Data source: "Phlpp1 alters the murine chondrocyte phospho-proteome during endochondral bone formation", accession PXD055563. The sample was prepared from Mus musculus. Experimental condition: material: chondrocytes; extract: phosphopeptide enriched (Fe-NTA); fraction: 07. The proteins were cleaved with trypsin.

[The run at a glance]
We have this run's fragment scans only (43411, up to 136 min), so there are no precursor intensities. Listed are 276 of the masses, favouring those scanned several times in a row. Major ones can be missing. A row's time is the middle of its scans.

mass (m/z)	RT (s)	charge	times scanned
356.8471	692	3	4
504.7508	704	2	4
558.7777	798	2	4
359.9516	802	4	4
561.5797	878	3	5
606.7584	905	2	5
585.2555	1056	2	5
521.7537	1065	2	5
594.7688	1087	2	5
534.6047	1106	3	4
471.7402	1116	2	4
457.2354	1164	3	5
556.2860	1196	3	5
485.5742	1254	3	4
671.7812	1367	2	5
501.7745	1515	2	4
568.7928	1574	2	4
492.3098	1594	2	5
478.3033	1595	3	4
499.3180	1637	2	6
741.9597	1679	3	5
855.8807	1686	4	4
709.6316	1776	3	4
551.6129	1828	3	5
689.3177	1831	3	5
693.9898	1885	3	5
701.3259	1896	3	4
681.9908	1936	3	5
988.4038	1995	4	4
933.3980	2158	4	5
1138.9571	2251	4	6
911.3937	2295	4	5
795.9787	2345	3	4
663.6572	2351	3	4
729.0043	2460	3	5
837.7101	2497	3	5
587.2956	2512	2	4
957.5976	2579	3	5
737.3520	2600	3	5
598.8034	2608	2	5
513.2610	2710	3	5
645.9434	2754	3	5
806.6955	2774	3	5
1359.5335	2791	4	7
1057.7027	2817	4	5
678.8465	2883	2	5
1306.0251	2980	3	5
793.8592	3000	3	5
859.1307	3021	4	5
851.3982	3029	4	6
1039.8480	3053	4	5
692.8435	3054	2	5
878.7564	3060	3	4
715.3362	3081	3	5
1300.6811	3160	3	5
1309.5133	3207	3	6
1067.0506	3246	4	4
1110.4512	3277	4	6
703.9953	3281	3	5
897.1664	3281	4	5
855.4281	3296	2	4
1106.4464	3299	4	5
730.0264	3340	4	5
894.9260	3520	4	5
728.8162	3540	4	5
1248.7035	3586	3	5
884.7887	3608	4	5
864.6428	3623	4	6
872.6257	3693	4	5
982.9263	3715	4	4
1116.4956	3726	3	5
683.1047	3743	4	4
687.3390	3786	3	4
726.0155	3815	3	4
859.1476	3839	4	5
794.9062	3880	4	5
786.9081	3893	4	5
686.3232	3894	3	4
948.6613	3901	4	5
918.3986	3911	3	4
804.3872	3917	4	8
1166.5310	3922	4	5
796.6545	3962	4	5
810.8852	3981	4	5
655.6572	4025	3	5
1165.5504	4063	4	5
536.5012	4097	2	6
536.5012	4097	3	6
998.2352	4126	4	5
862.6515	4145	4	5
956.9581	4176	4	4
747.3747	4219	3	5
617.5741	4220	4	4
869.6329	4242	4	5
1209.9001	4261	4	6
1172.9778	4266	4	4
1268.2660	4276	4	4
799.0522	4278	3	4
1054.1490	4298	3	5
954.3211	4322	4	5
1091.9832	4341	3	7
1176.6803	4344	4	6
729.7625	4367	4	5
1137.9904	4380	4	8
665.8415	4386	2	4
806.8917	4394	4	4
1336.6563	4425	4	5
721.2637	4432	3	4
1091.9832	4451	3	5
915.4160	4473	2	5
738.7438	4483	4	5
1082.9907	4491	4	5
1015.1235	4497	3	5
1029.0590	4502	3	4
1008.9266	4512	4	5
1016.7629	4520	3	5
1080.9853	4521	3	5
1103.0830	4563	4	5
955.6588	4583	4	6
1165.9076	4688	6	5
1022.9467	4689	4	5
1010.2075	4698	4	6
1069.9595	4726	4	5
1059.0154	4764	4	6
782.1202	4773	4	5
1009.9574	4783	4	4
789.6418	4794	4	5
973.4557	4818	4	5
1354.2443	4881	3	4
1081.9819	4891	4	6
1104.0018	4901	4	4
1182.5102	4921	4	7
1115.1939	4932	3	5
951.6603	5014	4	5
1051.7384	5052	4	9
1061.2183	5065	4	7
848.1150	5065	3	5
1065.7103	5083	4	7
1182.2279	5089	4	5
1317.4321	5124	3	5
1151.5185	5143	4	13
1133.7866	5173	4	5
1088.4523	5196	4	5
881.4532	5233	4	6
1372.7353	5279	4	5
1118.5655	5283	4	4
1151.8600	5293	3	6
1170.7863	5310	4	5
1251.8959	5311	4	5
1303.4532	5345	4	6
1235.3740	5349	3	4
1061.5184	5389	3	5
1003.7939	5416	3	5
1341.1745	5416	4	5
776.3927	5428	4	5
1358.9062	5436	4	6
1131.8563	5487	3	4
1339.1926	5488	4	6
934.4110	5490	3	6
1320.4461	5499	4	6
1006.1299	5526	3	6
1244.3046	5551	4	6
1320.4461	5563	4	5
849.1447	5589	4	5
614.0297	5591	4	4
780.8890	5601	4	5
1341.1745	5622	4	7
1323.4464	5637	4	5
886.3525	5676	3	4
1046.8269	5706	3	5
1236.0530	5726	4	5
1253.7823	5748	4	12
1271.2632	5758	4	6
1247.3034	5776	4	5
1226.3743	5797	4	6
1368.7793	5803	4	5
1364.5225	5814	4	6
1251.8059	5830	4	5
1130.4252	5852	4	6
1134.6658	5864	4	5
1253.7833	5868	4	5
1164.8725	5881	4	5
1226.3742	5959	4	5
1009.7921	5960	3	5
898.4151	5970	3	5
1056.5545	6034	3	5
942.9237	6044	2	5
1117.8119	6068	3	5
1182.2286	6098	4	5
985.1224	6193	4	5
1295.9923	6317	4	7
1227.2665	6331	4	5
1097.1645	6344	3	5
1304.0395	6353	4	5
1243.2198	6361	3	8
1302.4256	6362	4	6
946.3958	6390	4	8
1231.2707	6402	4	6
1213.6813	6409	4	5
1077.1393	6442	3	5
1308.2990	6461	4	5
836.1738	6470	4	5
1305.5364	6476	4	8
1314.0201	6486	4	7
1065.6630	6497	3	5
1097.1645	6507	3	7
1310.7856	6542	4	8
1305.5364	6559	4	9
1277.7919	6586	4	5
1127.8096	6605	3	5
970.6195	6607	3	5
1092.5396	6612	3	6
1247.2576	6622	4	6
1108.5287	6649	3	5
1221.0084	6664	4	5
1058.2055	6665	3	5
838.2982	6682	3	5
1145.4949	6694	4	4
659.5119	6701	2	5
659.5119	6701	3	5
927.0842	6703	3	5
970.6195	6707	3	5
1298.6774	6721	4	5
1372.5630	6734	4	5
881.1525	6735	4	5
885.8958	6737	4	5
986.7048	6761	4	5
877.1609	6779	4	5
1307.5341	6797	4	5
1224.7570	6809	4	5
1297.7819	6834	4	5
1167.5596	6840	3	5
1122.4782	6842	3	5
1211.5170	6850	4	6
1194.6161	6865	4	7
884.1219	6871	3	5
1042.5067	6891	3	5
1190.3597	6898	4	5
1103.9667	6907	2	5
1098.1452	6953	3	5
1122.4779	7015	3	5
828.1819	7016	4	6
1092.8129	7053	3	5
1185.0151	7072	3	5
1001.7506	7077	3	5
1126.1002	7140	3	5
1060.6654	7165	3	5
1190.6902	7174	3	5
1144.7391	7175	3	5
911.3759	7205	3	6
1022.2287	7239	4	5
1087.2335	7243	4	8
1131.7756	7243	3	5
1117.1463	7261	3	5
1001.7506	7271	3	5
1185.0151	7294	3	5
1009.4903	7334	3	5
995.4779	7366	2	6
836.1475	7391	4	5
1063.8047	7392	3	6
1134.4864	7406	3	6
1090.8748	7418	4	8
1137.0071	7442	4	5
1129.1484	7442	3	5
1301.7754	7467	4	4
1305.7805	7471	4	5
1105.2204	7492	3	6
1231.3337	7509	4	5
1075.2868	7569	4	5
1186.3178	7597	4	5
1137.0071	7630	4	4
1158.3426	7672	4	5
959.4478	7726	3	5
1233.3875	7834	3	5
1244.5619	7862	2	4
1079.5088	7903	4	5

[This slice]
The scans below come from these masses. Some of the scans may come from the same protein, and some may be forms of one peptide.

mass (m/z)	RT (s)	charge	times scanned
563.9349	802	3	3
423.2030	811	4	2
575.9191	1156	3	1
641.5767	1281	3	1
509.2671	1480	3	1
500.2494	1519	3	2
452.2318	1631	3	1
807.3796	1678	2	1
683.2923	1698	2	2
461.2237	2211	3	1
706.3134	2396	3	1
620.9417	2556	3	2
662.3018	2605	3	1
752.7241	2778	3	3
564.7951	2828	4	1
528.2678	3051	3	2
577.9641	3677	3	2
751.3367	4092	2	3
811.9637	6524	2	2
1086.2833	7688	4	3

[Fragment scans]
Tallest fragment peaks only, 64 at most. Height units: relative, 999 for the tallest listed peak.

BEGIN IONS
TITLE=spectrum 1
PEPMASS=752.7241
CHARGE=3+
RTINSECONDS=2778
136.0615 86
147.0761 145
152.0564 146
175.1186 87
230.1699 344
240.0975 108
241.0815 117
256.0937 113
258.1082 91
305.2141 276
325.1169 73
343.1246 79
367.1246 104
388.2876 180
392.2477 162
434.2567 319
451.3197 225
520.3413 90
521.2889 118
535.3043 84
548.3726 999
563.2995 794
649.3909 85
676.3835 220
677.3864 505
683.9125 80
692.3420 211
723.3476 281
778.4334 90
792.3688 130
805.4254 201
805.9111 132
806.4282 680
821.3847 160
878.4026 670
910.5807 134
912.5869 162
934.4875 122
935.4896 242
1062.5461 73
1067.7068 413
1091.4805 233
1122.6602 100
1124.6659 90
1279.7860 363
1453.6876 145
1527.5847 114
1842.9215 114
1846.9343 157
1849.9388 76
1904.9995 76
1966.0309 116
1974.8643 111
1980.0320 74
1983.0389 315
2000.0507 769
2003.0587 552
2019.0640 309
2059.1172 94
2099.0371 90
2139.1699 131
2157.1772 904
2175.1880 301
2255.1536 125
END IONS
Shortlist:
  [TMTpro]-SESDS[Phospho]SPDSK[TMTpro]PK[TMTpro] (prob. 0.85)
  [TMTpro]-SESDSS[Phospho]PDSK[TMTpro]PK[TMTpro] (prob. 0.10)
Labelled peaks (top candidate): 451.3197 [y1 +K[TMTpro]], 548.3726 [y2 +P], 1067.7068 [y4 +SK[TMTpro]], 1279.7860 [y6 +PD], 683.9125 [y7++ +S], 392.2477 [b1 +[TMTpro]-S], 521.2889 [b2 +E], 723.3476 [b4 +SD], 792.3688 [b5-H3PO4], 1091.4805 [b8-H3PO4], 805.9111 [b10-H3PO4++], 305.2141 [whole tag]

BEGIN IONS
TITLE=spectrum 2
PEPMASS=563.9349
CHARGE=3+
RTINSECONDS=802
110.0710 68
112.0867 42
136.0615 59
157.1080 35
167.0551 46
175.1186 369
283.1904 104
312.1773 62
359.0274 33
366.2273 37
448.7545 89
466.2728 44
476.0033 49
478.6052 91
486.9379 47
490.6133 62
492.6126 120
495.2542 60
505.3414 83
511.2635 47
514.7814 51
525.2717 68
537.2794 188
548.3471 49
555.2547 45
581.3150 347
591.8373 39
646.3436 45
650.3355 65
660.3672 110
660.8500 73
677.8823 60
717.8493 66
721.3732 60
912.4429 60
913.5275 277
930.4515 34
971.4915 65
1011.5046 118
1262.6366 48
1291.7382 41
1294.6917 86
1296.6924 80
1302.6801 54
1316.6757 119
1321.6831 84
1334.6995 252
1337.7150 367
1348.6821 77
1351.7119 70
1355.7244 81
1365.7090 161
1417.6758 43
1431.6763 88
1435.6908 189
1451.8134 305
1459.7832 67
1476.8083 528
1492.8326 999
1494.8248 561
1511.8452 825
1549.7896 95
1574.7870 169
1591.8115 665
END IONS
Shortlist:
  [TMTpro]-SRS[Phospho]RAS[Phospho]PATHR (prob. 0.80)
  [TMTpro]-S[Phospho]RSRAS[Phospho]PATHR (prob. 0.10)
Labelled peaks (top candidate): 175.1186 [y1 +R], 312.1773 [y2 +H], 581.3150 [y5 +PAT], 548.3471 [b2 +[TMTpro]-SR], 157.1080 [y1-H2O], 650.3355 [y6-H3PO4], 721.3732 [y7-H3PO4], 1011.5046 [b6-H3PO4], 110.0710 [imm(H)], 112.0867 [imm(R-NH3)]

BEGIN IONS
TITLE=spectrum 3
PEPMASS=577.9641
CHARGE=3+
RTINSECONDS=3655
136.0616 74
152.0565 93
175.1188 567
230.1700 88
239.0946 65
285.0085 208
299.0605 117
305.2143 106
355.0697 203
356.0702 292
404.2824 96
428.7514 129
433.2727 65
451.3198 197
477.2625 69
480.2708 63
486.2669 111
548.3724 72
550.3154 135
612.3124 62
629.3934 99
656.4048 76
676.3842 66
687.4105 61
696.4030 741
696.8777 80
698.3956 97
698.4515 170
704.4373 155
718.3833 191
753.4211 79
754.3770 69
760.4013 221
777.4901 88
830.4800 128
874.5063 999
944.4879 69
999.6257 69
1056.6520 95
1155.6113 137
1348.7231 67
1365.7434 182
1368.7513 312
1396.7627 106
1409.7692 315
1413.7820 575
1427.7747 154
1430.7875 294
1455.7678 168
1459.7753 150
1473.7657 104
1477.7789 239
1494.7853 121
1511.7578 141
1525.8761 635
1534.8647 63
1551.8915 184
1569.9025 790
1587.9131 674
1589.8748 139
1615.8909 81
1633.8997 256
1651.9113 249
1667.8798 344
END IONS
Shortlist:
  [TMTpro]-VSGRTS[Phospho]PLM[Oxidation]LDR (prob. 0.80)
  [TMTpro]-VSGRT[Phospho]SPLM[Oxidation]LDR (prob. 0.10)
Labelled peaks (top candidate): 175.1188 [y1 +R], 760.4013 [y6], 404.2824 [b1 +[TMTpro]-V], 704.4373 [b4 +SGR], 486.2669 [y4-CH4SO], 696.4030 [y6-CH4SO], 687.4105 [b4-NH3], 874.5063 [b6-H3PO4], 1459.7753 [b11-H3PO4], 305.2143 [whole tag]

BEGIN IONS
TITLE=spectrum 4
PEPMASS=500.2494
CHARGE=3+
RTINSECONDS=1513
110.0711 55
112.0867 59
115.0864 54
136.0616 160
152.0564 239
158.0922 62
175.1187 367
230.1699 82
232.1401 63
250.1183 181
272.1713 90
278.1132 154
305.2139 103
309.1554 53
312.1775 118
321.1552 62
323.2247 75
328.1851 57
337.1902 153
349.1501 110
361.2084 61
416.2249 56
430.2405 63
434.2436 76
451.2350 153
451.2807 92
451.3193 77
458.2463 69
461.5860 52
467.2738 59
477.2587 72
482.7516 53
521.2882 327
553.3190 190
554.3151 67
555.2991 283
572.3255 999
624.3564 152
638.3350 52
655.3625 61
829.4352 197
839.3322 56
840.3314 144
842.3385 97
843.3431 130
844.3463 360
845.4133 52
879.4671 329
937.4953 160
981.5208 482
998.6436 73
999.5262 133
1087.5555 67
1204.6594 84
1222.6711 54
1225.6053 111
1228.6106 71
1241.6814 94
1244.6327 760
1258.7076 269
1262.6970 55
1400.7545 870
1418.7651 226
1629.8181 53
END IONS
Shortlist:
  [TMTpro]-DTPQT[Phospho]PSRGR (prob. 0.99)
Labelled peaks: 175.1187 [y1 +R], 232.1401 [y2 +G], 572.3255 [y5 +PSR], 521.2882 [b2 +[TMTpro]-DT], 158.0922 [y1-NH3], 458.2463 [y4-NH3], 554.3151 [y5-H2O], 555.2991 [y5-NH3], 655.3625 [y6-H3PO4], 328.1851 [y6-H3PO4++], 981.5208 [y9-H3PO4], 829.4352 [b5-H3PO4], 112.0867 [imm(R-NH3)], 305.2139 [whole tag]

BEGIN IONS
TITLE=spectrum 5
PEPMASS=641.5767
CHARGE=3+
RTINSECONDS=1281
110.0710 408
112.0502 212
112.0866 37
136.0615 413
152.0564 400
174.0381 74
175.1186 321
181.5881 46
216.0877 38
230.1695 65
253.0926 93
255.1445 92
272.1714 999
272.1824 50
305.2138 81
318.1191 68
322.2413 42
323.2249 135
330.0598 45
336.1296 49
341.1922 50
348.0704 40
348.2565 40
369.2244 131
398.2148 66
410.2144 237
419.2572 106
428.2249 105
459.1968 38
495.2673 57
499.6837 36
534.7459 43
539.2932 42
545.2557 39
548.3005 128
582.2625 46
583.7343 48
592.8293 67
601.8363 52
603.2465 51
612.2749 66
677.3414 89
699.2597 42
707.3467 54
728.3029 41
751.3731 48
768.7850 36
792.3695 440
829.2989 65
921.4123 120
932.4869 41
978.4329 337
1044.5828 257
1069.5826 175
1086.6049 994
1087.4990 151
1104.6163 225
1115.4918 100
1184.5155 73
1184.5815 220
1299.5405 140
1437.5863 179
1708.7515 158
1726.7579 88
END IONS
Shortlist:
  [TMTpro]-NTEGSY[Phospho]QC[Carbamidomethyl]S[Phospho]C[Carbamidomethyl]PR (prob. 0.30)
  [TMTpro]-NT[Phospho]EGSYQC[Carbamidomethyl]S[Phospho]C[Carbamidomethyl]PR (prob. 0.25)
  [TMTpro]-NTEGS[Phospho]YQC[Carbamidomethyl]S[Phospho]C[Carbamidomethyl]PR (prob. 0.20)
  [TMTpro]-NTEGS[Phospho]Y[Phospho]QC[Carbamidomethyl]SC[Carbamidomethyl]PR (prob. 0.05)
  none of these (prob. 0.20)
Labelled peaks (top candidate): 175.1186 [y1 +R], 272.1714 [y2 +P], 419.2572 [b1 +[TMTpro]-N], 255.1445 [y2-NH3], 112.0866 [imm(R-NH3)], 305.2138 [whole tag]

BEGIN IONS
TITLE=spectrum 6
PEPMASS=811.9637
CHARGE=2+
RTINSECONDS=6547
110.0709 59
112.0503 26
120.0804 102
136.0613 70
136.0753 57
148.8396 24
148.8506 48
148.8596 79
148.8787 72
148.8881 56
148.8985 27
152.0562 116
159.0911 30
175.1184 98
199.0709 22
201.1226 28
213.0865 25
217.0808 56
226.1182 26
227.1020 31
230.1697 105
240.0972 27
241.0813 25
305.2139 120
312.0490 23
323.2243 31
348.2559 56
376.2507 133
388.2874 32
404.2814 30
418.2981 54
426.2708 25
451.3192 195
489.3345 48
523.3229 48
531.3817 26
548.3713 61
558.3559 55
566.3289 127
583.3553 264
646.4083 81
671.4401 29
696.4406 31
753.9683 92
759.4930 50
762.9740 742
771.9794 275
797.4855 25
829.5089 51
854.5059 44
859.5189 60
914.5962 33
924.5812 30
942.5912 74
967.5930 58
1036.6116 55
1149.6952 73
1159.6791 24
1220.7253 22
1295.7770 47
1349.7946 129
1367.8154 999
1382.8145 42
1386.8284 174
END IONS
Shortlist:
  [TMTpro]-ALS[Phospho]LGTIPPLTR (prob. 0.99)
Labelled peaks: 175.1184 [y1 +R], 583.3553 [y5], 696.4406 [y6 +I], 797.4855 [y7 +T], 854.5059 [y8 +G], 967.5930 [y9 +L], 376.2507 [b1 +[TMTpro]-A], 489.3345 [b2 +L], 566.3289 [y5-NH3], 1036.6116 [y10-H3PO4], 1149.6952 [y11-H3PO4], 558.3559 [b3-H3PO4], 671.4401 [b4-H3PO4], 829.5089 [b6-H3PO4], 942.5912 [b7-H3PO4], 348.2559 [a1], 762.9740 [prec-H3PO4++], 305.2139 [whole tag]

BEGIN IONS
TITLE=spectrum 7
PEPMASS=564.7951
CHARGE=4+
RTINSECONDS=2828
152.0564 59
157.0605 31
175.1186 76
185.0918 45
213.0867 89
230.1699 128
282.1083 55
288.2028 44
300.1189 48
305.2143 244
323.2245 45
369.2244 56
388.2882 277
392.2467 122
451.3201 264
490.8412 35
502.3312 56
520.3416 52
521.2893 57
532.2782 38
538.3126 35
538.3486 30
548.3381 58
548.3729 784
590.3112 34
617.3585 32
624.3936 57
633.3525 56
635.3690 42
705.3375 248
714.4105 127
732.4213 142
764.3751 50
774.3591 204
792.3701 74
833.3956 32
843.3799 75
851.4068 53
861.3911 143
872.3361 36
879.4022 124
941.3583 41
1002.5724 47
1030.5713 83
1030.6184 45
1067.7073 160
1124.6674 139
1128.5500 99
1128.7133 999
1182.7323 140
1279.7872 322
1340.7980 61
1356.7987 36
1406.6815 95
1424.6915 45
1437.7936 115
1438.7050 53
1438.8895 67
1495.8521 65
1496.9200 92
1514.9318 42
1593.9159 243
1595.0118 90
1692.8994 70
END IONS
Same neutral mass as scan 1, at another charge. A modification may sit on another residue here, which would move the fragments between the two sites. Recurring here: scan 1's b1, b2, y1, y2, y4 and y6.
Shortlist:
  [TMTpro]-SES[Phospho]DSSPDSK[TMTpro]PK[TMTpro] (prob. 0.85)
  [TMTpro]-SESDS[Phospho]SPDSK[TMTpro]PK[TMTpro] (prob. 0.05)
  [TMTpro]-SESDSS[Phospho]PDSK[TMTpro]PK[TMTpro] (prob. 0.05)
Labelled peaks (top candidate): 451.3201 [y1 +K[TMTpro]], 548.3729 [y2 +P], 490.8412 [y3++ +K[TMTpro]], 1067.7073 [y4 +S], 1182.7323 [y5 +D], 1279.7872 [y6 +P], 392.2467 [b1 +[TMTpro]-S], 521.2893 [b2 +E], 590.3112 [b3-H3PO4], 705.3375 [b4-H3PO4], 792.3701 [b5-H3PO4], 872.3361 [b5-H2O], 879.4022 [b6-H3PO4], 282.1083 [int. SPD-H2O], 300.1189 [int. SPD], 617.3585 [int. DSK[TMTpro]-H2O], 635.3690 [int. DSK[TMTpro]], 732.4213 [int. PDSK[TMTpro]], 305.2143 [whole tag]

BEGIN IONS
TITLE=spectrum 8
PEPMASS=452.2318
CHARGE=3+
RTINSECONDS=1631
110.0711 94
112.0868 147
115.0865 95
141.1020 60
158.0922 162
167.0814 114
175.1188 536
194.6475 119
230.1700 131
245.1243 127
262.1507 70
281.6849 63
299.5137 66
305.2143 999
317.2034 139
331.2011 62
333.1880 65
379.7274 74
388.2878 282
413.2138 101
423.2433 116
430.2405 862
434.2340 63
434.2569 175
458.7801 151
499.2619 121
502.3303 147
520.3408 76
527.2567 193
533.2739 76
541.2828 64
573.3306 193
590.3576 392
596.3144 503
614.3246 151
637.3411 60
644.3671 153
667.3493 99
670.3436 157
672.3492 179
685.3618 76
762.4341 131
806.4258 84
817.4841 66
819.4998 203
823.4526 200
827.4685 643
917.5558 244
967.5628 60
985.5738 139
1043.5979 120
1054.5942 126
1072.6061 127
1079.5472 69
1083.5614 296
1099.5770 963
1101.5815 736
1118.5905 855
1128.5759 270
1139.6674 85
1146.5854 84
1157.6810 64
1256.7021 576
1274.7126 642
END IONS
Shortlist:
  [TMTpro]-ERAPS[Phospho]PASR (prob. 0.99)
Labelled peaks: 175.1188 [y1 +R], 262.1507 [y2 +S], 333.1880 [y3 +A], 430.2405 [y4 +P], 434.2569 [b1 +[TMTpro]-E], 590.3576 [b2 +R], 331.2011 [b3++ +A], 379.7274 [b4++ +P], 158.0922 [y1-NH3], 245.1243 [y2-NH3], 413.2138 [y4-NH3], 499.2619 [y5-H3PO4], 596.3144 [y6-H3PO4], 667.3493 [y7-H3PO4], 823.4526 [y8-H3PO4], 573.3306 [b2-NH3], 644.3671 [b3-NH3], 827.4685 [b5-H3PO4], 112.0868 [imm(R-NH3)], 305.2143 [whole tag]

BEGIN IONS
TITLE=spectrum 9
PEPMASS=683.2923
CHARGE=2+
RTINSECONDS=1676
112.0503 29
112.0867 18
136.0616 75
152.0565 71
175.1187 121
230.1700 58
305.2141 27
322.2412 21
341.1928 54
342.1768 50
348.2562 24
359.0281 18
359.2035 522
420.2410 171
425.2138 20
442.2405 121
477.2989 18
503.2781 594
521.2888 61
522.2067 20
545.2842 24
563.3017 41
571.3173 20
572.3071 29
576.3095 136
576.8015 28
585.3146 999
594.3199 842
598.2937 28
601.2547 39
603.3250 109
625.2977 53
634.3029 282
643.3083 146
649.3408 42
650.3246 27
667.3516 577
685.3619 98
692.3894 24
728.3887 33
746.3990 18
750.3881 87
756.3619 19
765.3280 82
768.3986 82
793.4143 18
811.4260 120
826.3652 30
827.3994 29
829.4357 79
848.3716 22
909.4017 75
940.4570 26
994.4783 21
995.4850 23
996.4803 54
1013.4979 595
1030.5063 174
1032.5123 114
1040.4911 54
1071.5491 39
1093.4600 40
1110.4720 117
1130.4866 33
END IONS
Shortlist:
  [TMTpro]-DT[Phospho]PQT[Phospho]PSR (prob. 0.98)
Labelled peaks: 175.1187 [y1 +R], 359.2035 [y3 +PS], 765.3280 [y6 +PQT[Phospho]], 420.2410 [b1 +[TMTpro]-D], 601.2547 [b2 +T[Phospho]], 826.3652 [b4 +PQ], 341.1928 [y3-H2O], 342.1768 [y3-NH3], 442.2405 [y4-H3PO4], 522.2067 [y4-H2O], 667.3516 [y6-H3PO4], 848.3716 [y7-H3PO4], 503.2781 [b2-H3PO4], 728.3887 [b4-H3PO4], 909.4017 [b5-H3PO4], 634.3029 [prec-H3PO4++], 112.0867 [imm(R-NH3)], 305.2141 [whole tag]

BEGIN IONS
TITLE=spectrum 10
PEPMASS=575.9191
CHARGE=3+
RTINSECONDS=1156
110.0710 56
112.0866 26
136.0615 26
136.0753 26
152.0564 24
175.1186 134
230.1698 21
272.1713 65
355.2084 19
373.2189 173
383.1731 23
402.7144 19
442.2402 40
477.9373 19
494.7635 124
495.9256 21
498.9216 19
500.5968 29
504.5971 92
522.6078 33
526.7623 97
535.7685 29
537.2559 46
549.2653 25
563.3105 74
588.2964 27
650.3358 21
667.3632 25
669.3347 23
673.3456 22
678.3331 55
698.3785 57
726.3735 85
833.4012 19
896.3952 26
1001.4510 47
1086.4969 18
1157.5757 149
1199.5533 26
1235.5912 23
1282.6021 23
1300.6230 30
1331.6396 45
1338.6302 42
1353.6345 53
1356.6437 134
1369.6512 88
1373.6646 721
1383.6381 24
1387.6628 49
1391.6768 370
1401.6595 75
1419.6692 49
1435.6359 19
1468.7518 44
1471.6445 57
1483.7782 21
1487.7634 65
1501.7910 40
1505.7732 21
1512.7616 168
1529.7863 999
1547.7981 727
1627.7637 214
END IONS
Shortlist:
  [TMTpro]-GGSGYHS[Phospho]RS[Phospho]PTR (prob. 0.85)
  none of these (prob. 0.15)
Labelled peaks: 175.1186 [y1 +R], 373.2189 [y3 +PT], 563.3105 [b4], 726.3735 [b5 +Y], 355.2084 [y3-H2O], 442.2402 [y4-H3PO4], 383.1731 [y6-H3PO4++], 698.3785 [a5], 110.0710 [imm(H)], 112.0866 [imm(R-NH3)], 136.0753 [imm(Y)]

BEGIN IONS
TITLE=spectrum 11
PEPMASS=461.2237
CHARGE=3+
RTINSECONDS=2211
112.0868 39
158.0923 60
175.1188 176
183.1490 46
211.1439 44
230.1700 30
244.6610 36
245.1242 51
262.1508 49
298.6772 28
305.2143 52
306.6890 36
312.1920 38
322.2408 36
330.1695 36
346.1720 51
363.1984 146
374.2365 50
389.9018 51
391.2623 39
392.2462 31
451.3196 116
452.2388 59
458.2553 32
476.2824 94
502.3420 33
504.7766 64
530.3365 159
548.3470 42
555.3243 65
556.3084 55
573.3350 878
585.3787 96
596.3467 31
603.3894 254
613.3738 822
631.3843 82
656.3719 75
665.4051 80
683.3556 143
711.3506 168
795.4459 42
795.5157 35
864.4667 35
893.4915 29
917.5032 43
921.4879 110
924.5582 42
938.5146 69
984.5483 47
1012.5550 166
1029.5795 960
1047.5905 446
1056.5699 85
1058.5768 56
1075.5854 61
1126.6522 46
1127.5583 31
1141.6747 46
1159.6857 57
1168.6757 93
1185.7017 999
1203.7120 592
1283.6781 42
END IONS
Shortlist:
  [TMTpro]-S[Phospho]RT[Phospho]PLTSR (prob. 0.99)
Labelled peaks: 175.1188 [y1 +R], 262.1508 [y2 +S], 363.1984 [y3 +T], 476.2824 [y4 +L], 573.3350 [y5 +P], 158.0923 [y1-NH3], 245.1242 [y2-NH3], 346.1720 [y3-NH3], 555.3243 [y5-H2O], 556.3084 [y5-NH3], 656.3719 [y6-H3PO4], 530.3365 [b2-H3PO4], 711.3506 [b3-H3PO4], 921.4879 [b5-H3PO4], 312.1920 [int. PLT], 112.0868 [imm(R-NH3)], 305.2143 [whole tag]

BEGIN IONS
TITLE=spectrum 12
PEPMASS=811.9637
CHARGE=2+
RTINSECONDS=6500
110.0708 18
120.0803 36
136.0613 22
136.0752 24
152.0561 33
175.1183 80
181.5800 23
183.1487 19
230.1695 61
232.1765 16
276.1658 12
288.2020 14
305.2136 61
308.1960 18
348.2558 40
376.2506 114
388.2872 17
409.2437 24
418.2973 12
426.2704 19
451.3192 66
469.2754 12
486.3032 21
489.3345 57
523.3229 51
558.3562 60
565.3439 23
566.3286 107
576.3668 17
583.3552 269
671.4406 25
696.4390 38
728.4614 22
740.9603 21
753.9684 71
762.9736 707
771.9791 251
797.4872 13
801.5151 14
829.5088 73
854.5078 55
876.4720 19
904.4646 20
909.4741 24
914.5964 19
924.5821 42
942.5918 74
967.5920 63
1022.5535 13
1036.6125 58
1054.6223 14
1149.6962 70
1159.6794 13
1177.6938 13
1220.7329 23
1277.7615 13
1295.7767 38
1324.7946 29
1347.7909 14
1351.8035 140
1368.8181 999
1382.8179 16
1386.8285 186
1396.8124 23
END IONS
Same precursor as scan 6. Shared peaks include that scan's b1, b2, y1, y5, y6, y7, y8 and y9.
Shortlist:
  [TMTpro]-ALS[Phospho]LGTIPPLTR (prob. 0.99)
Labelled peaks: 175.1183 [y1 +R], 276.1658 [y2 +T], 486.3032 [y4 +PL], 583.3552 [y5 +P], 696.4390 [y6 +I], 797.4872 [y7 +T], 854.5078 [y8 +G], 967.5920 [y9 +L], 376.2506 [b1 +[TMTpro]-A], 489.3345 [b2 +L], 469.2754 [y4-NH3], 565.3439 [y5-H2O], 566.3286 [y5-NH3], 1036.6125 [y10-H3PO4], 1149.6962 [y11-H3PO4], 558.3562 [b3-H3PO4], 671.4406 [b4-H3PO4], 728.4614 [b5-H3PO4], 829.5088 [b6-H3PO4], 909.4741 [b6-H2O], 942.5918 [b7-H3PO4], 1022.5535 [b7-H2O], 348.2558 [a1], 762.9736 [prec-H3PO4++], 308.1960 [int. IPP], 409.2437 [int. TIPP], 305.2136 [whole tag]

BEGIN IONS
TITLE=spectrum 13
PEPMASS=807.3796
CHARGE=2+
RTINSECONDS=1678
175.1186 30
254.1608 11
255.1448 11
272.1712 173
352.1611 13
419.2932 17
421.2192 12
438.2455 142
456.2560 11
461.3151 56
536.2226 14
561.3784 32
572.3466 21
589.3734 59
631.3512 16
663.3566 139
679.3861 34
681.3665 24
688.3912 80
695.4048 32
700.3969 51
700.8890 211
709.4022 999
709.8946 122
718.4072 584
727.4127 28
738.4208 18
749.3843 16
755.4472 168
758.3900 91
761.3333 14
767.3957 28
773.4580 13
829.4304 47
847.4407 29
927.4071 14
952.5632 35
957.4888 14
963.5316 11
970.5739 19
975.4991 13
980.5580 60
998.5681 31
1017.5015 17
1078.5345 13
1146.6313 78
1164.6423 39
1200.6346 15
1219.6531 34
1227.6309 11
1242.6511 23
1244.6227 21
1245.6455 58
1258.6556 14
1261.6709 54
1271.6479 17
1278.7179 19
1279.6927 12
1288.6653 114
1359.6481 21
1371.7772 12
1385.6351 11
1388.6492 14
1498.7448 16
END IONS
Shortlist:
  [TMTpro]-RQPS[Phospho]PQPS[Phospho]PR (prob. 0.99)
Labelled peaks: 175.1186 [y1 +R], 272.1712 [y2 +P], 536.2226 [y4 +PS[Phospho]], 761.3333 [y6 +PQ], 461.3151 [b1 +[TMTpro]-R], 589.3734 [b2 +Q], 1078.5345 [b6], 254.1608 [y2-H2O], 255.1448 [y2-NH3], 438.2455 [y4-H3PO4], 663.3566 [y6-H3PO4], 927.4071 [y8-H3PO4], 572.3466 [b2-NH3], 755.4472 [b4-H3PO4], 980.5580 [b6-H3PO4], 561.3784 [a2], 758.3900 [prec-H3PO4++]

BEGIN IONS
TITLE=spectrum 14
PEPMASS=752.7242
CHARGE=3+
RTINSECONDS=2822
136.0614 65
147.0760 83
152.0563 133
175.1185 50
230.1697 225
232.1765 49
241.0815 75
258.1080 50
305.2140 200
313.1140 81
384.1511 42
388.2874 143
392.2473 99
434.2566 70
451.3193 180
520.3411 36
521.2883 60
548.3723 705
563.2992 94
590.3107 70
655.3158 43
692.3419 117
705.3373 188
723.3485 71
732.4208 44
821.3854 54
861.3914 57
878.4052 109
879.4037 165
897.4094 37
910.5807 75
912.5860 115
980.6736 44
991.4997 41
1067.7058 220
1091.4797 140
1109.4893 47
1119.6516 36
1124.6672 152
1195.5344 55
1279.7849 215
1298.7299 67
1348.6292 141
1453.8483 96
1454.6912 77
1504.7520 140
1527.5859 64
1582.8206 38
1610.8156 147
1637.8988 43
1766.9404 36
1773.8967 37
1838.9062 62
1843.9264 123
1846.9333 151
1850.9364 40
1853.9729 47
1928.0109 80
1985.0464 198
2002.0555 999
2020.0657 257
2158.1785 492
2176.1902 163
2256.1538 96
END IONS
Same precursor as scan 1. A modification may sit on another residue here, which would move the fragments between the two sites. Shared peaks include scan 1's b1, b2, b4, y1, y2, y4 and y6.
Shortlist:
  [TMTpro]-SESDSS[Phospho]PDSK[TMTpro]PK[TMTpro] (prob. 0.70)
  [TMTpro]-SESDS[Phospho]SPDSK[TMTpro]PK[TMTpro] (prob. 0.15)
  [TMTpro]-SES[Phospho]DSSPDSK[TMTpro]PK[TMTpro] (prob. 0.10)
Labelled peaks (top candidate): 451.3193 [y1 +K[TMTpro]], 548.3723 [y2 +P], 980.6736 [y3 +K[TMTpro]], 1067.7058 [y4 +S], 1279.7849 [y6 +PD], 392.2473 [b1 +[TMTpro]-S], 521.2883 [b2 +E], 723.3485 [b4 +SD], 1637.8988 [y10-H3PO4], 1766.9404 [y11-H3PO4], 590.3107 [b3-H2O], 705.3373 [b4-H2O], 879.4037 [b6-H3PO4], 1091.4797 [b8-H3PO4], 1610.8156 [b10-H3PO4], 2256.1538 [prec], 732.4208 [int. PDSK[TMTpro]], 305.2140 [whole tag]

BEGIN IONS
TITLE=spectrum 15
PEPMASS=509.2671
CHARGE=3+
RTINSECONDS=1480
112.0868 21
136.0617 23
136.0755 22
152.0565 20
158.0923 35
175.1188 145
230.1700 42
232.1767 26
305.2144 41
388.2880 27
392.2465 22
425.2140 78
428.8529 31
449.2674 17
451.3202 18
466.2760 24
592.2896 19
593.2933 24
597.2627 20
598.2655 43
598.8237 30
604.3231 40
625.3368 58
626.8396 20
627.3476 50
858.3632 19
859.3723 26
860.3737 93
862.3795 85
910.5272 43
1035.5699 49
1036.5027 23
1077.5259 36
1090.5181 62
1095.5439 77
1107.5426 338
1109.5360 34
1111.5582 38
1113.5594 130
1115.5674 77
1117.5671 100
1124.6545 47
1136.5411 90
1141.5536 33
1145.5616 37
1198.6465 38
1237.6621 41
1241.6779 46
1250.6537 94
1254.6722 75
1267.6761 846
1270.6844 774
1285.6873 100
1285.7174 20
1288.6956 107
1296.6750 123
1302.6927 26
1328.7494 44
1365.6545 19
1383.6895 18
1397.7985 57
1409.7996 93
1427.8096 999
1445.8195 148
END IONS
Shortlist:
  [TMTpro]-SGS[Phospho]SSK[TMTpro]ER (prob. 0.80)
  [TMTpro]-SGSS[Phospho]SK[TMTpro]ER (prob. 0.05)
  none of these (prob. 0.15)
Labelled peaks (top candidate): 175.1188 [y1 +R], 910.5272 [y5], 1077.5259 [y6 +S[Phospho]], 392.2465 [b1 +[TMTpro]-S], 449.2674 [b2 +G], 158.0923 [y1-NH3], 1124.6545 [b6-H3PO4], 627.3476 [b7-H3PO4++], 112.0868 [imm(R-NH3)], 305.2144 [whole tag]

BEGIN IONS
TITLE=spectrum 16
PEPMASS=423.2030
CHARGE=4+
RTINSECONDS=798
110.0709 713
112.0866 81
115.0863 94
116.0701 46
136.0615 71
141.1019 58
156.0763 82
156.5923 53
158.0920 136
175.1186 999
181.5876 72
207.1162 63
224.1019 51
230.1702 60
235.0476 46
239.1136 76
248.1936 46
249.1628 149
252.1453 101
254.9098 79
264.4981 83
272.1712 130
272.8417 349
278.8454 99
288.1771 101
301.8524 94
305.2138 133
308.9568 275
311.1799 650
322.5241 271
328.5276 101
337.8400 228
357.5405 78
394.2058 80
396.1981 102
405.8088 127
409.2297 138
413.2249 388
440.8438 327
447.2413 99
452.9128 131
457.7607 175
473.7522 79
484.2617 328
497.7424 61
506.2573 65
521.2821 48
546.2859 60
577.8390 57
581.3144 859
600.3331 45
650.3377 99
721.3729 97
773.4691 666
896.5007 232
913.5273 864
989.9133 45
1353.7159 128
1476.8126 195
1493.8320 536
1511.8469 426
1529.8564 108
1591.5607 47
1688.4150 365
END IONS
Shortlist:
  [TMTpro]-S[Phospho]RSRAS[Phospho]PATHR (prob. 0.60)
  [TMTpro]-SRS[Phospho]RAS[Phospho]PATHR (prob. 0.40)
Labelled peaks (top candidate): 175.1186 [y1 +R], 156.5923 [y2++ +H], 413.2249 [y3 +T], 207.1162 [y3++], 484.2617 [y4 +A], 581.3144 [y5 +P], 158.0920 [y1-NH3], 396.1981 [y3-NH3], 650.3377 [y6-H3PO4], 721.3729 [y7-H3PO4], 773.4691 [b4-H3PO4], 506.2573 [b6-H3PO4++], 110.0709 [imm(H)], 112.0866 [imm(R-NH3)], 305.2138 [whole tag]

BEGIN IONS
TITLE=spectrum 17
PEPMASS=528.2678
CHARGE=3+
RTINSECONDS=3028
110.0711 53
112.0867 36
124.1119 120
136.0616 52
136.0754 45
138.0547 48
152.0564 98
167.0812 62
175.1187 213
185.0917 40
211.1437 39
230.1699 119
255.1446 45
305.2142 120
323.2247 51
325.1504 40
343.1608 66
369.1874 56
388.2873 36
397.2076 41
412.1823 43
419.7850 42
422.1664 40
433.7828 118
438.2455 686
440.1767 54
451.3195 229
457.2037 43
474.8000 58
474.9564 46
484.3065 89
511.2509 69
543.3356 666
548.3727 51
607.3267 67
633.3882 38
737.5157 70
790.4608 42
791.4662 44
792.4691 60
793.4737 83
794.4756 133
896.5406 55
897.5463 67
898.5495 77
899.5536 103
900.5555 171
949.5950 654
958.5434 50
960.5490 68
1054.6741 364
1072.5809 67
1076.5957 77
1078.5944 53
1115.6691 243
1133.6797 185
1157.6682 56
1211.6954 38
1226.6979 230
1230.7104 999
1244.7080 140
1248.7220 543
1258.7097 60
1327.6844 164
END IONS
Shortlist:
  [TMTpro]-K[TMTpro]ET[Phospho]PS[Phospho]PR (prob. 0.99)
Labelled peaks: 175.1187 [y1 +R], 737.5157 [b1 +[TMTpro]-K[TMTpro]], 433.7828 [b2++ +E], 255.1446 [y2-NH3], 438.2455 [y4-H3PO4], 949.5950 [b3-H3PO4], 607.3267 [b5-H3PO4++], 112.0867 [imm(R-NH3)], 305.2142 [whole tag]

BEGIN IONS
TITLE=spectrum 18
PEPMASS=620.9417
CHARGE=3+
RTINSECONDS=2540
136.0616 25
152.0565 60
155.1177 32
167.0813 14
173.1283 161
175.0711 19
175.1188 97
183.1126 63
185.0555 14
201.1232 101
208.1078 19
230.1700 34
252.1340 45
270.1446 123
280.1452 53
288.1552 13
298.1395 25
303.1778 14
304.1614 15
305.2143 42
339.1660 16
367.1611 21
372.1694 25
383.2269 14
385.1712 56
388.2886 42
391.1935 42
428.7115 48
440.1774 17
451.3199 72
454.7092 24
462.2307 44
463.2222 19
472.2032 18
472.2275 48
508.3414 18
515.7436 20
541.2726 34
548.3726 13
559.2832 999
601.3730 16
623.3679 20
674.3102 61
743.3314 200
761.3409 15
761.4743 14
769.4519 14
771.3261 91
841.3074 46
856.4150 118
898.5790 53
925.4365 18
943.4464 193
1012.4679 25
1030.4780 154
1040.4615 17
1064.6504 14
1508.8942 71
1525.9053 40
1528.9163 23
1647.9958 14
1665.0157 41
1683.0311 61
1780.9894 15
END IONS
Shortlist: unassigned

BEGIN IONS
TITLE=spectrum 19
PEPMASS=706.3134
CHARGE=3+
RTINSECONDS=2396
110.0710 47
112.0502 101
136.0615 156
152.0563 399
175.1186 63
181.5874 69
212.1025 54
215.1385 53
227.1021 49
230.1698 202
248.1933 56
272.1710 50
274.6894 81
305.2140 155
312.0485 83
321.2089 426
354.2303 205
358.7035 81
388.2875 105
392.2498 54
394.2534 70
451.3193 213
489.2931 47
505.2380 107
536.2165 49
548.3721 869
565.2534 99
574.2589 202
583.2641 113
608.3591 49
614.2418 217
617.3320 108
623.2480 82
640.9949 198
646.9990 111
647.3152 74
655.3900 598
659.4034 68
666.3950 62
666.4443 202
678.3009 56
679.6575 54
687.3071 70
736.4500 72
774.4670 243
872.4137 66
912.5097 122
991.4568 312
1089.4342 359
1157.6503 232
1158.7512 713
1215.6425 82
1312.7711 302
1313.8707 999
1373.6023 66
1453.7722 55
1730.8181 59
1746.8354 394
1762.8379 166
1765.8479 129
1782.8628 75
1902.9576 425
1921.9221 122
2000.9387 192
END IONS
Shortlist:
  [TMTpro]-GRS[Phospho]EC[Carbamidomethyl]DSS[Phospho]PEPK[TMTpro] (prob. 0.70)
  [TMTpro]-GRS[Phospho]EC[Carbamidomethyl]DS[Phospho]SPEPK[TMTpro] (prob. 0.20)
  none of these (prob. 0.10)
Labelled peaks (top candidate): 451.3193 [y1 +K[TMTpro]], 548.3721 [y2 +P], 274.6894 [y2++], 774.4670 [y4 +PE], 1089.4342 [b6], 659.4034 [y3-H2O], 358.7035 [b4-H3PO4++], 991.4568 [b6-H3PO4], 536.2165 [b6-H2O++], 623.2480 [b8-H3PO4++], 305.2140 [whole tag]

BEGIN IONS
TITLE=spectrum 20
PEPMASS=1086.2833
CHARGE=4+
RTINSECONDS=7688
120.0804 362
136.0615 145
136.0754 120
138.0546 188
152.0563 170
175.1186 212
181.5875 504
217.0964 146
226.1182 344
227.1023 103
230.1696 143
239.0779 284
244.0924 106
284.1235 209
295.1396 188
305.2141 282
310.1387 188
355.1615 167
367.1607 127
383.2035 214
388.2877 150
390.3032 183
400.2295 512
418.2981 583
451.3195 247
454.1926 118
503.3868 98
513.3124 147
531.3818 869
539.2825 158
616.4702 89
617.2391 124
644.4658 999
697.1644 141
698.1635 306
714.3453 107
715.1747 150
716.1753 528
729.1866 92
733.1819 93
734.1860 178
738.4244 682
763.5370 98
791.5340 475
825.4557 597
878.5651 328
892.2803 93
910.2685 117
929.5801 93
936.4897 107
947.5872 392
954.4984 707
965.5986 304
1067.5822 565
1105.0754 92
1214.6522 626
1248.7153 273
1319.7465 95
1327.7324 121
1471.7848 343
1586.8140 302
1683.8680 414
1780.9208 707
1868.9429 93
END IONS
Shortlist:
  [TMTpro]-LLLFSSPGEAPNT[Phospho]PSSSEEFSPPN[Deamidated]GSLFIESPQLPQR (prob. 0.90)
Labelled peaks: 175.1186 [y1 +R], 400.2295 [y3 +PQ], 513.3124 [y4 +L], 738.4244 [y6 +PQ], 825.4557 [y7 +S], 954.4984 [y8 +E], 1067.5822 [y9 +I], 1214.6522 [y10 +F], 1327.7324 [y11 +L], 1471.7848 [y13 +GS], 1586.8140 [y14 +N[Deamidated]], 1683.8680 [y15 +P], 1780.9208 [y16 +P], 418.2981 [b1 +[TMTpro]-L], 531.3818 [b2 +L], 644.4658 [b3 +L], 791.5340 [b4 +F], 878.5651 [b5 +S], 965.5986 [b6 +S], 1248.7153 [b9 +PGE], 1319.7465 [b10 +A], 383.2035 [y3-NH3], 936.4897 [y8-H2O], 947.5872 [b6-H2O], 390.3032 [a1], 503.3868 [a2], 616.4702 [a3], 763.5370 [a4], 226.1182 [int. PQ], 284.1235 [int. PGE], 310.1387 [int. PPN[Deamidated]], 355.1615 [int. PGEA], 367.1607 [int. PPN[Deamidated]G], 454.1926 [int. PPN[Deamidated]GS], 617.2391 [int. PSSSEE], 120.0804 [imm(F)], 305.2141 [whole tag]

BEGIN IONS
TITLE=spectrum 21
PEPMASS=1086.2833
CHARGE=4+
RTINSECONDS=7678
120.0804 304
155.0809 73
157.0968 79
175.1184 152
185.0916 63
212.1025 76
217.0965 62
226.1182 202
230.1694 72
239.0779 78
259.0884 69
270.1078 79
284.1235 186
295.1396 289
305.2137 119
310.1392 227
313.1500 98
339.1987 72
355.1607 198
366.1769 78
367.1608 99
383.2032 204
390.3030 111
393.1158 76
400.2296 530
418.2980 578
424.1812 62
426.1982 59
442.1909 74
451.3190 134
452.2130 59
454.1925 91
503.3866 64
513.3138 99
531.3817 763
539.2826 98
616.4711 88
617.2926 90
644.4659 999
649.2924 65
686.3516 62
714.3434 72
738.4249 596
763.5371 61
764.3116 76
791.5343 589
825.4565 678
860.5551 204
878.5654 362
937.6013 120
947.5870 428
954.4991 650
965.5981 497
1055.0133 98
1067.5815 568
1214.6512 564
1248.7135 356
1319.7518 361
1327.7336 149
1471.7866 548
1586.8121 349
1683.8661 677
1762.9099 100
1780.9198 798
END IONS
Same precursor as scan 20 and at about the same time. The peaks in common include that scan's y8, y9, y10, y11, y13, y14, y15 and y16.
Shortlist:
  [TMTpro]-LLLFSSPGEAPNT[Phospho]PSSSEEFSPPN[Deamidated]GSLFIESPQLPQR (prob. 0.90)
Labelled peaks: 175.1184 [y1 +R], 400.2296 [y3 +PQ], 513.3138 [y4 +L], 738.4249 [y6 +PQ], 825.4565 [y7 +S], 954.4991 [y8 +E], 1067.5815 [y9 +I], 1214.6512 [y10 +F], 1327.7336 [y11 +L], 1471.7866 [y13 +GS], 1586.8121 [y14 +N[Deamidated]], 1683.8661 [y15 +P], 1780.9198 [y16 +P], 418.2980 [b1 +[TMTpro]-L], 531.3817 [b2 +L], 644.4659 [b3 +L], 791.5343 [b4 +F], 878.5654 [b5 +S], 965.5981 [b6 +S], 1248.7135 [b9 +PGE], 1319.7518 [b10 +A], 383.2032 [y3-NH3], 1762.9099 [y16-H2O], 860.5551 [b5-H2O], 947.5870 [b6-H2O], 390.3030 [a1], 503.3866 [a2], 616.4711 [a3], 763.5371 [a4], 937.6013 [a6], 155.0809 [int. PG], 157.0968 [int. SP-CO], 185.0916 [int. SP], 212.1025 [int. PN], 226.1182 [int. PQ], 270.1078 [int. PN[Deamidated]G], 284.1235 [int. PGE], 295.1396 [int. SPQ-H2O], 310.1392 [int. PPN[Deamidated]], 313.1500 [int. SPQ], 355.1607 [int. PGEA], 367.1608 [int. PPN[Deamidated]G], 393.1158 [int. PNT[Phospho]], 442.1909 [int. ESPQ], 452.2130 [int. PGEAP], 454.1925 [int. PPN[Deamidated]GS], 617.2926 [int. PN[Deamidated]GSLF], 120.0804 [imm(F)], 305.2137 [whole tag]

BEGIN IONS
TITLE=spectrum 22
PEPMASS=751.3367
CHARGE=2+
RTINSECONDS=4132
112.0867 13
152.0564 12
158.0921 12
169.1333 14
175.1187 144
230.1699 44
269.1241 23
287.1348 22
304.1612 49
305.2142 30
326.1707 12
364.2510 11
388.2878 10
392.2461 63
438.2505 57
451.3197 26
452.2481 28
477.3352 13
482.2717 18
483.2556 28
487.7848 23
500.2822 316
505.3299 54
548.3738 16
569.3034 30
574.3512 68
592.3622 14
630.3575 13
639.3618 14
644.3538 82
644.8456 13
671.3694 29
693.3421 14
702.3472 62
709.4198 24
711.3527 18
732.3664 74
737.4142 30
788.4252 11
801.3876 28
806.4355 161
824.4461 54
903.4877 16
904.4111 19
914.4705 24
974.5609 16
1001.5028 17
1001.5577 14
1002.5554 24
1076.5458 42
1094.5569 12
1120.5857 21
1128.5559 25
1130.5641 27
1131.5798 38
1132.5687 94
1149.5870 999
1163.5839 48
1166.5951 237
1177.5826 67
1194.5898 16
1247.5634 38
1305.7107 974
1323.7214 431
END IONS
Shortlist:
  [TMTpro]-SLS[Phospho]YS[Phospho]PVER (prob. 0.99)
Labelled peaks: 175.1187 [y1 +R], 304.1612 [y2 +E], 500.2822 [y4 +PV], 392.2461 [b1 +[TMTpro]-S], 505.3299 [b2 +L], 158.0921 [y1-NH3], 287.1348 [y2-NH3], 482.2717 [y4-H2O], 483.2556 [y4-NH3], 569.3034 [y5-H3PO4], 732.3664 [y6-H3PO4], 574.3512 [b3-H3PO4], 737.4142 [b4-H3PO4], 904.4111 [b5-H3PO4], 364.2510 [a1], 477.3352 [a2], 702.3472 [prec-H3PO4++], 326.1707 [int. PVE], 112.0867 [imm(R-NH3)], 305.2142 [whole tag]

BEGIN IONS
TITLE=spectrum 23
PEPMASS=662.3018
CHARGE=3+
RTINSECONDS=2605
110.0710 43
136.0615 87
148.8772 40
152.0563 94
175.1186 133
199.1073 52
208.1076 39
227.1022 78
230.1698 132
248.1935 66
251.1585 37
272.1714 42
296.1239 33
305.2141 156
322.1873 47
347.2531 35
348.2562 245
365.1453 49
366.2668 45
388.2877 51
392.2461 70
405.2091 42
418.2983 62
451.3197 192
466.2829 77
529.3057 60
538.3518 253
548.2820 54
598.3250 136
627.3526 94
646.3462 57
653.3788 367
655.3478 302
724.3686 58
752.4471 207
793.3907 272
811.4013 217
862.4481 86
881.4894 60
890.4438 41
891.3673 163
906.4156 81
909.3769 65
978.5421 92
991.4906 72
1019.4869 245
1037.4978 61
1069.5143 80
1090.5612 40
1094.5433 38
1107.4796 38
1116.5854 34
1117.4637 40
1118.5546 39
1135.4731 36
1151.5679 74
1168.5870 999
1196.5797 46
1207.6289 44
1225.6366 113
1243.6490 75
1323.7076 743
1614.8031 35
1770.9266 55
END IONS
Shortlist:
  [TMTpro]-SHS[Phospho]GSS[Phospho]PEVDSK[TMTpro] (prob. 0.55)
  [TMTpro]-SHSGS[Phospho]S[Phospho]PEVDSK[TMTpro] (prob. 0.25)
  [TMTpro]-SHS[Phospho]GS[Phospho]SPEVDSK[TMTpro] (prob. 0.20)
Labelled peaks (top candidate): 451.3197 [y1 +K[TMTpro]], 538.3518 [y2 +S], 653.3788 [y3 +D], 752.4471 [y4 +V], 881.4894 [y5 +E], 978.5421 [y6 +P], 392.2461 [b1 +[TMTpro]-S], 529.3057 [b2 +H], 598.3250 [b3-H3PO4], 655.3478 [b4-H3PO4], 909.3769 [b6-H3PO4], 1135.4731 [b8-H3PO4], 110.0710 [imm(H)], 305.2141 [whole tag]

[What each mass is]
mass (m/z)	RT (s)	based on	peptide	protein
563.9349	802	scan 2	[TMTpro]-SRS[Phospho]RAS[Phospho]PATHR (site uncertain)	Srrm2
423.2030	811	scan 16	[TMTpro]-S[Phospho]RSRAS[Phospho]PATHR (site uncertain)	Srrm2
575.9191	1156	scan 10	[TMTpro]-GGSGYHS[Phospho]RS[Phospho]PTR	Srrm2
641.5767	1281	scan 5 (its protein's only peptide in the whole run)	[TMTpro]-NTEGSY[Phospho]QC[Carbamidomethyl]S[Phospho]C[Carbamidomethyl]PR (only a guess)	Fbn2, if the peptide is right (rests on one peptide)
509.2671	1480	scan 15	[TMTpro]-SGS[Phospho]SSK[TMTpro]ER (site uncertain)	Srrm2
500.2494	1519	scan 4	[TMTpro]-DTPQT[Phospho]PSRGR	Srrm2
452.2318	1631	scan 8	[TMTpro]-ERAPS[Phospho]PASR	Srrm2
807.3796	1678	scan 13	[TMTpro]-RQPS[Phospho]PQPS[Phospho]PR	Srrm2
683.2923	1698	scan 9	[TMTpro]-DT[Phospho]PQT[Phospho]PSR	Srrm2
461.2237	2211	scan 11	[TMTpro]-S[Phospho]RT[Phospho]PLTSR	Srrm2
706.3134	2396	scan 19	[TMTpro]-GRS[Phospho]EC[Carbamidomethyl]DSS[Phospho]PEPK[TMTpro] (site uncertain)	Srrm2
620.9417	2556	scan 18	no label	-
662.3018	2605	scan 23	[TMTpro]-SHS[Phospho]GSS[Phospho]PEVDSK[TMTpro] (site uncertain)	Srrm2
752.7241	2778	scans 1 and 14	[TMTpro]-SESDS[Phospho]SPDSK[TMTpro]PK[TMTpro] (site uncertain)	Srrm2
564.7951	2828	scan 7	[TMTpro]-SES[Phospho]DSSPDSK[TMTpro]PK[TMTpro] (site uncertain)	Srrm2
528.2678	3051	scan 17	[TMTpro]-K[TMTpro]ET[Phospho]PS[Phospho]PR	Srrm2
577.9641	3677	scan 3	[TMTpro]-VSGRTS[Phospho]PLM[Oxidation]LDR (site uncertain)	Srrm2
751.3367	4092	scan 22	[TMTpro]-SLS[Phospho]YS[Phospho]PVER	Srrm2
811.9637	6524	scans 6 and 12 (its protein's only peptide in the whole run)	[TMTpro]-ALS[Phospho]LGTIPPLTR	Tmem201 (rests on one peptide)
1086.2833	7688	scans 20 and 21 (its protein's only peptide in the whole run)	[TMTpro]-LLLFSSPGEAPNT[Phospho]PSSSEEFSPPN[Deamidated]GSLFIESPQLPQR	Tmem201 (rests on one peptide)

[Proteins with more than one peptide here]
- Scans 1, 2, 3, 4, 7, 8, 9, 10, 11, 13, 14, 15, 16, 17, 19, 22 and 23: 14 peptides of Serine/arginine repetitive matrix protein 2 (Srrm2, Q8BTI8). These scans cover residues 1424-1443, 1513-1524, 1533-1544, 1594-1601, 1772-1783, 1798-1805, 1820-1830, 2346-2357, 2377-2385, 2644-2662 and 2687-2693 of its 2703 residues.
- Scans 6, 12, 20 and 21: 2 peptides of Transmembrane protein 201 (Tmem201, A2A8U2). These scans cover residues 452-463 and 540-576 of its 664 residues.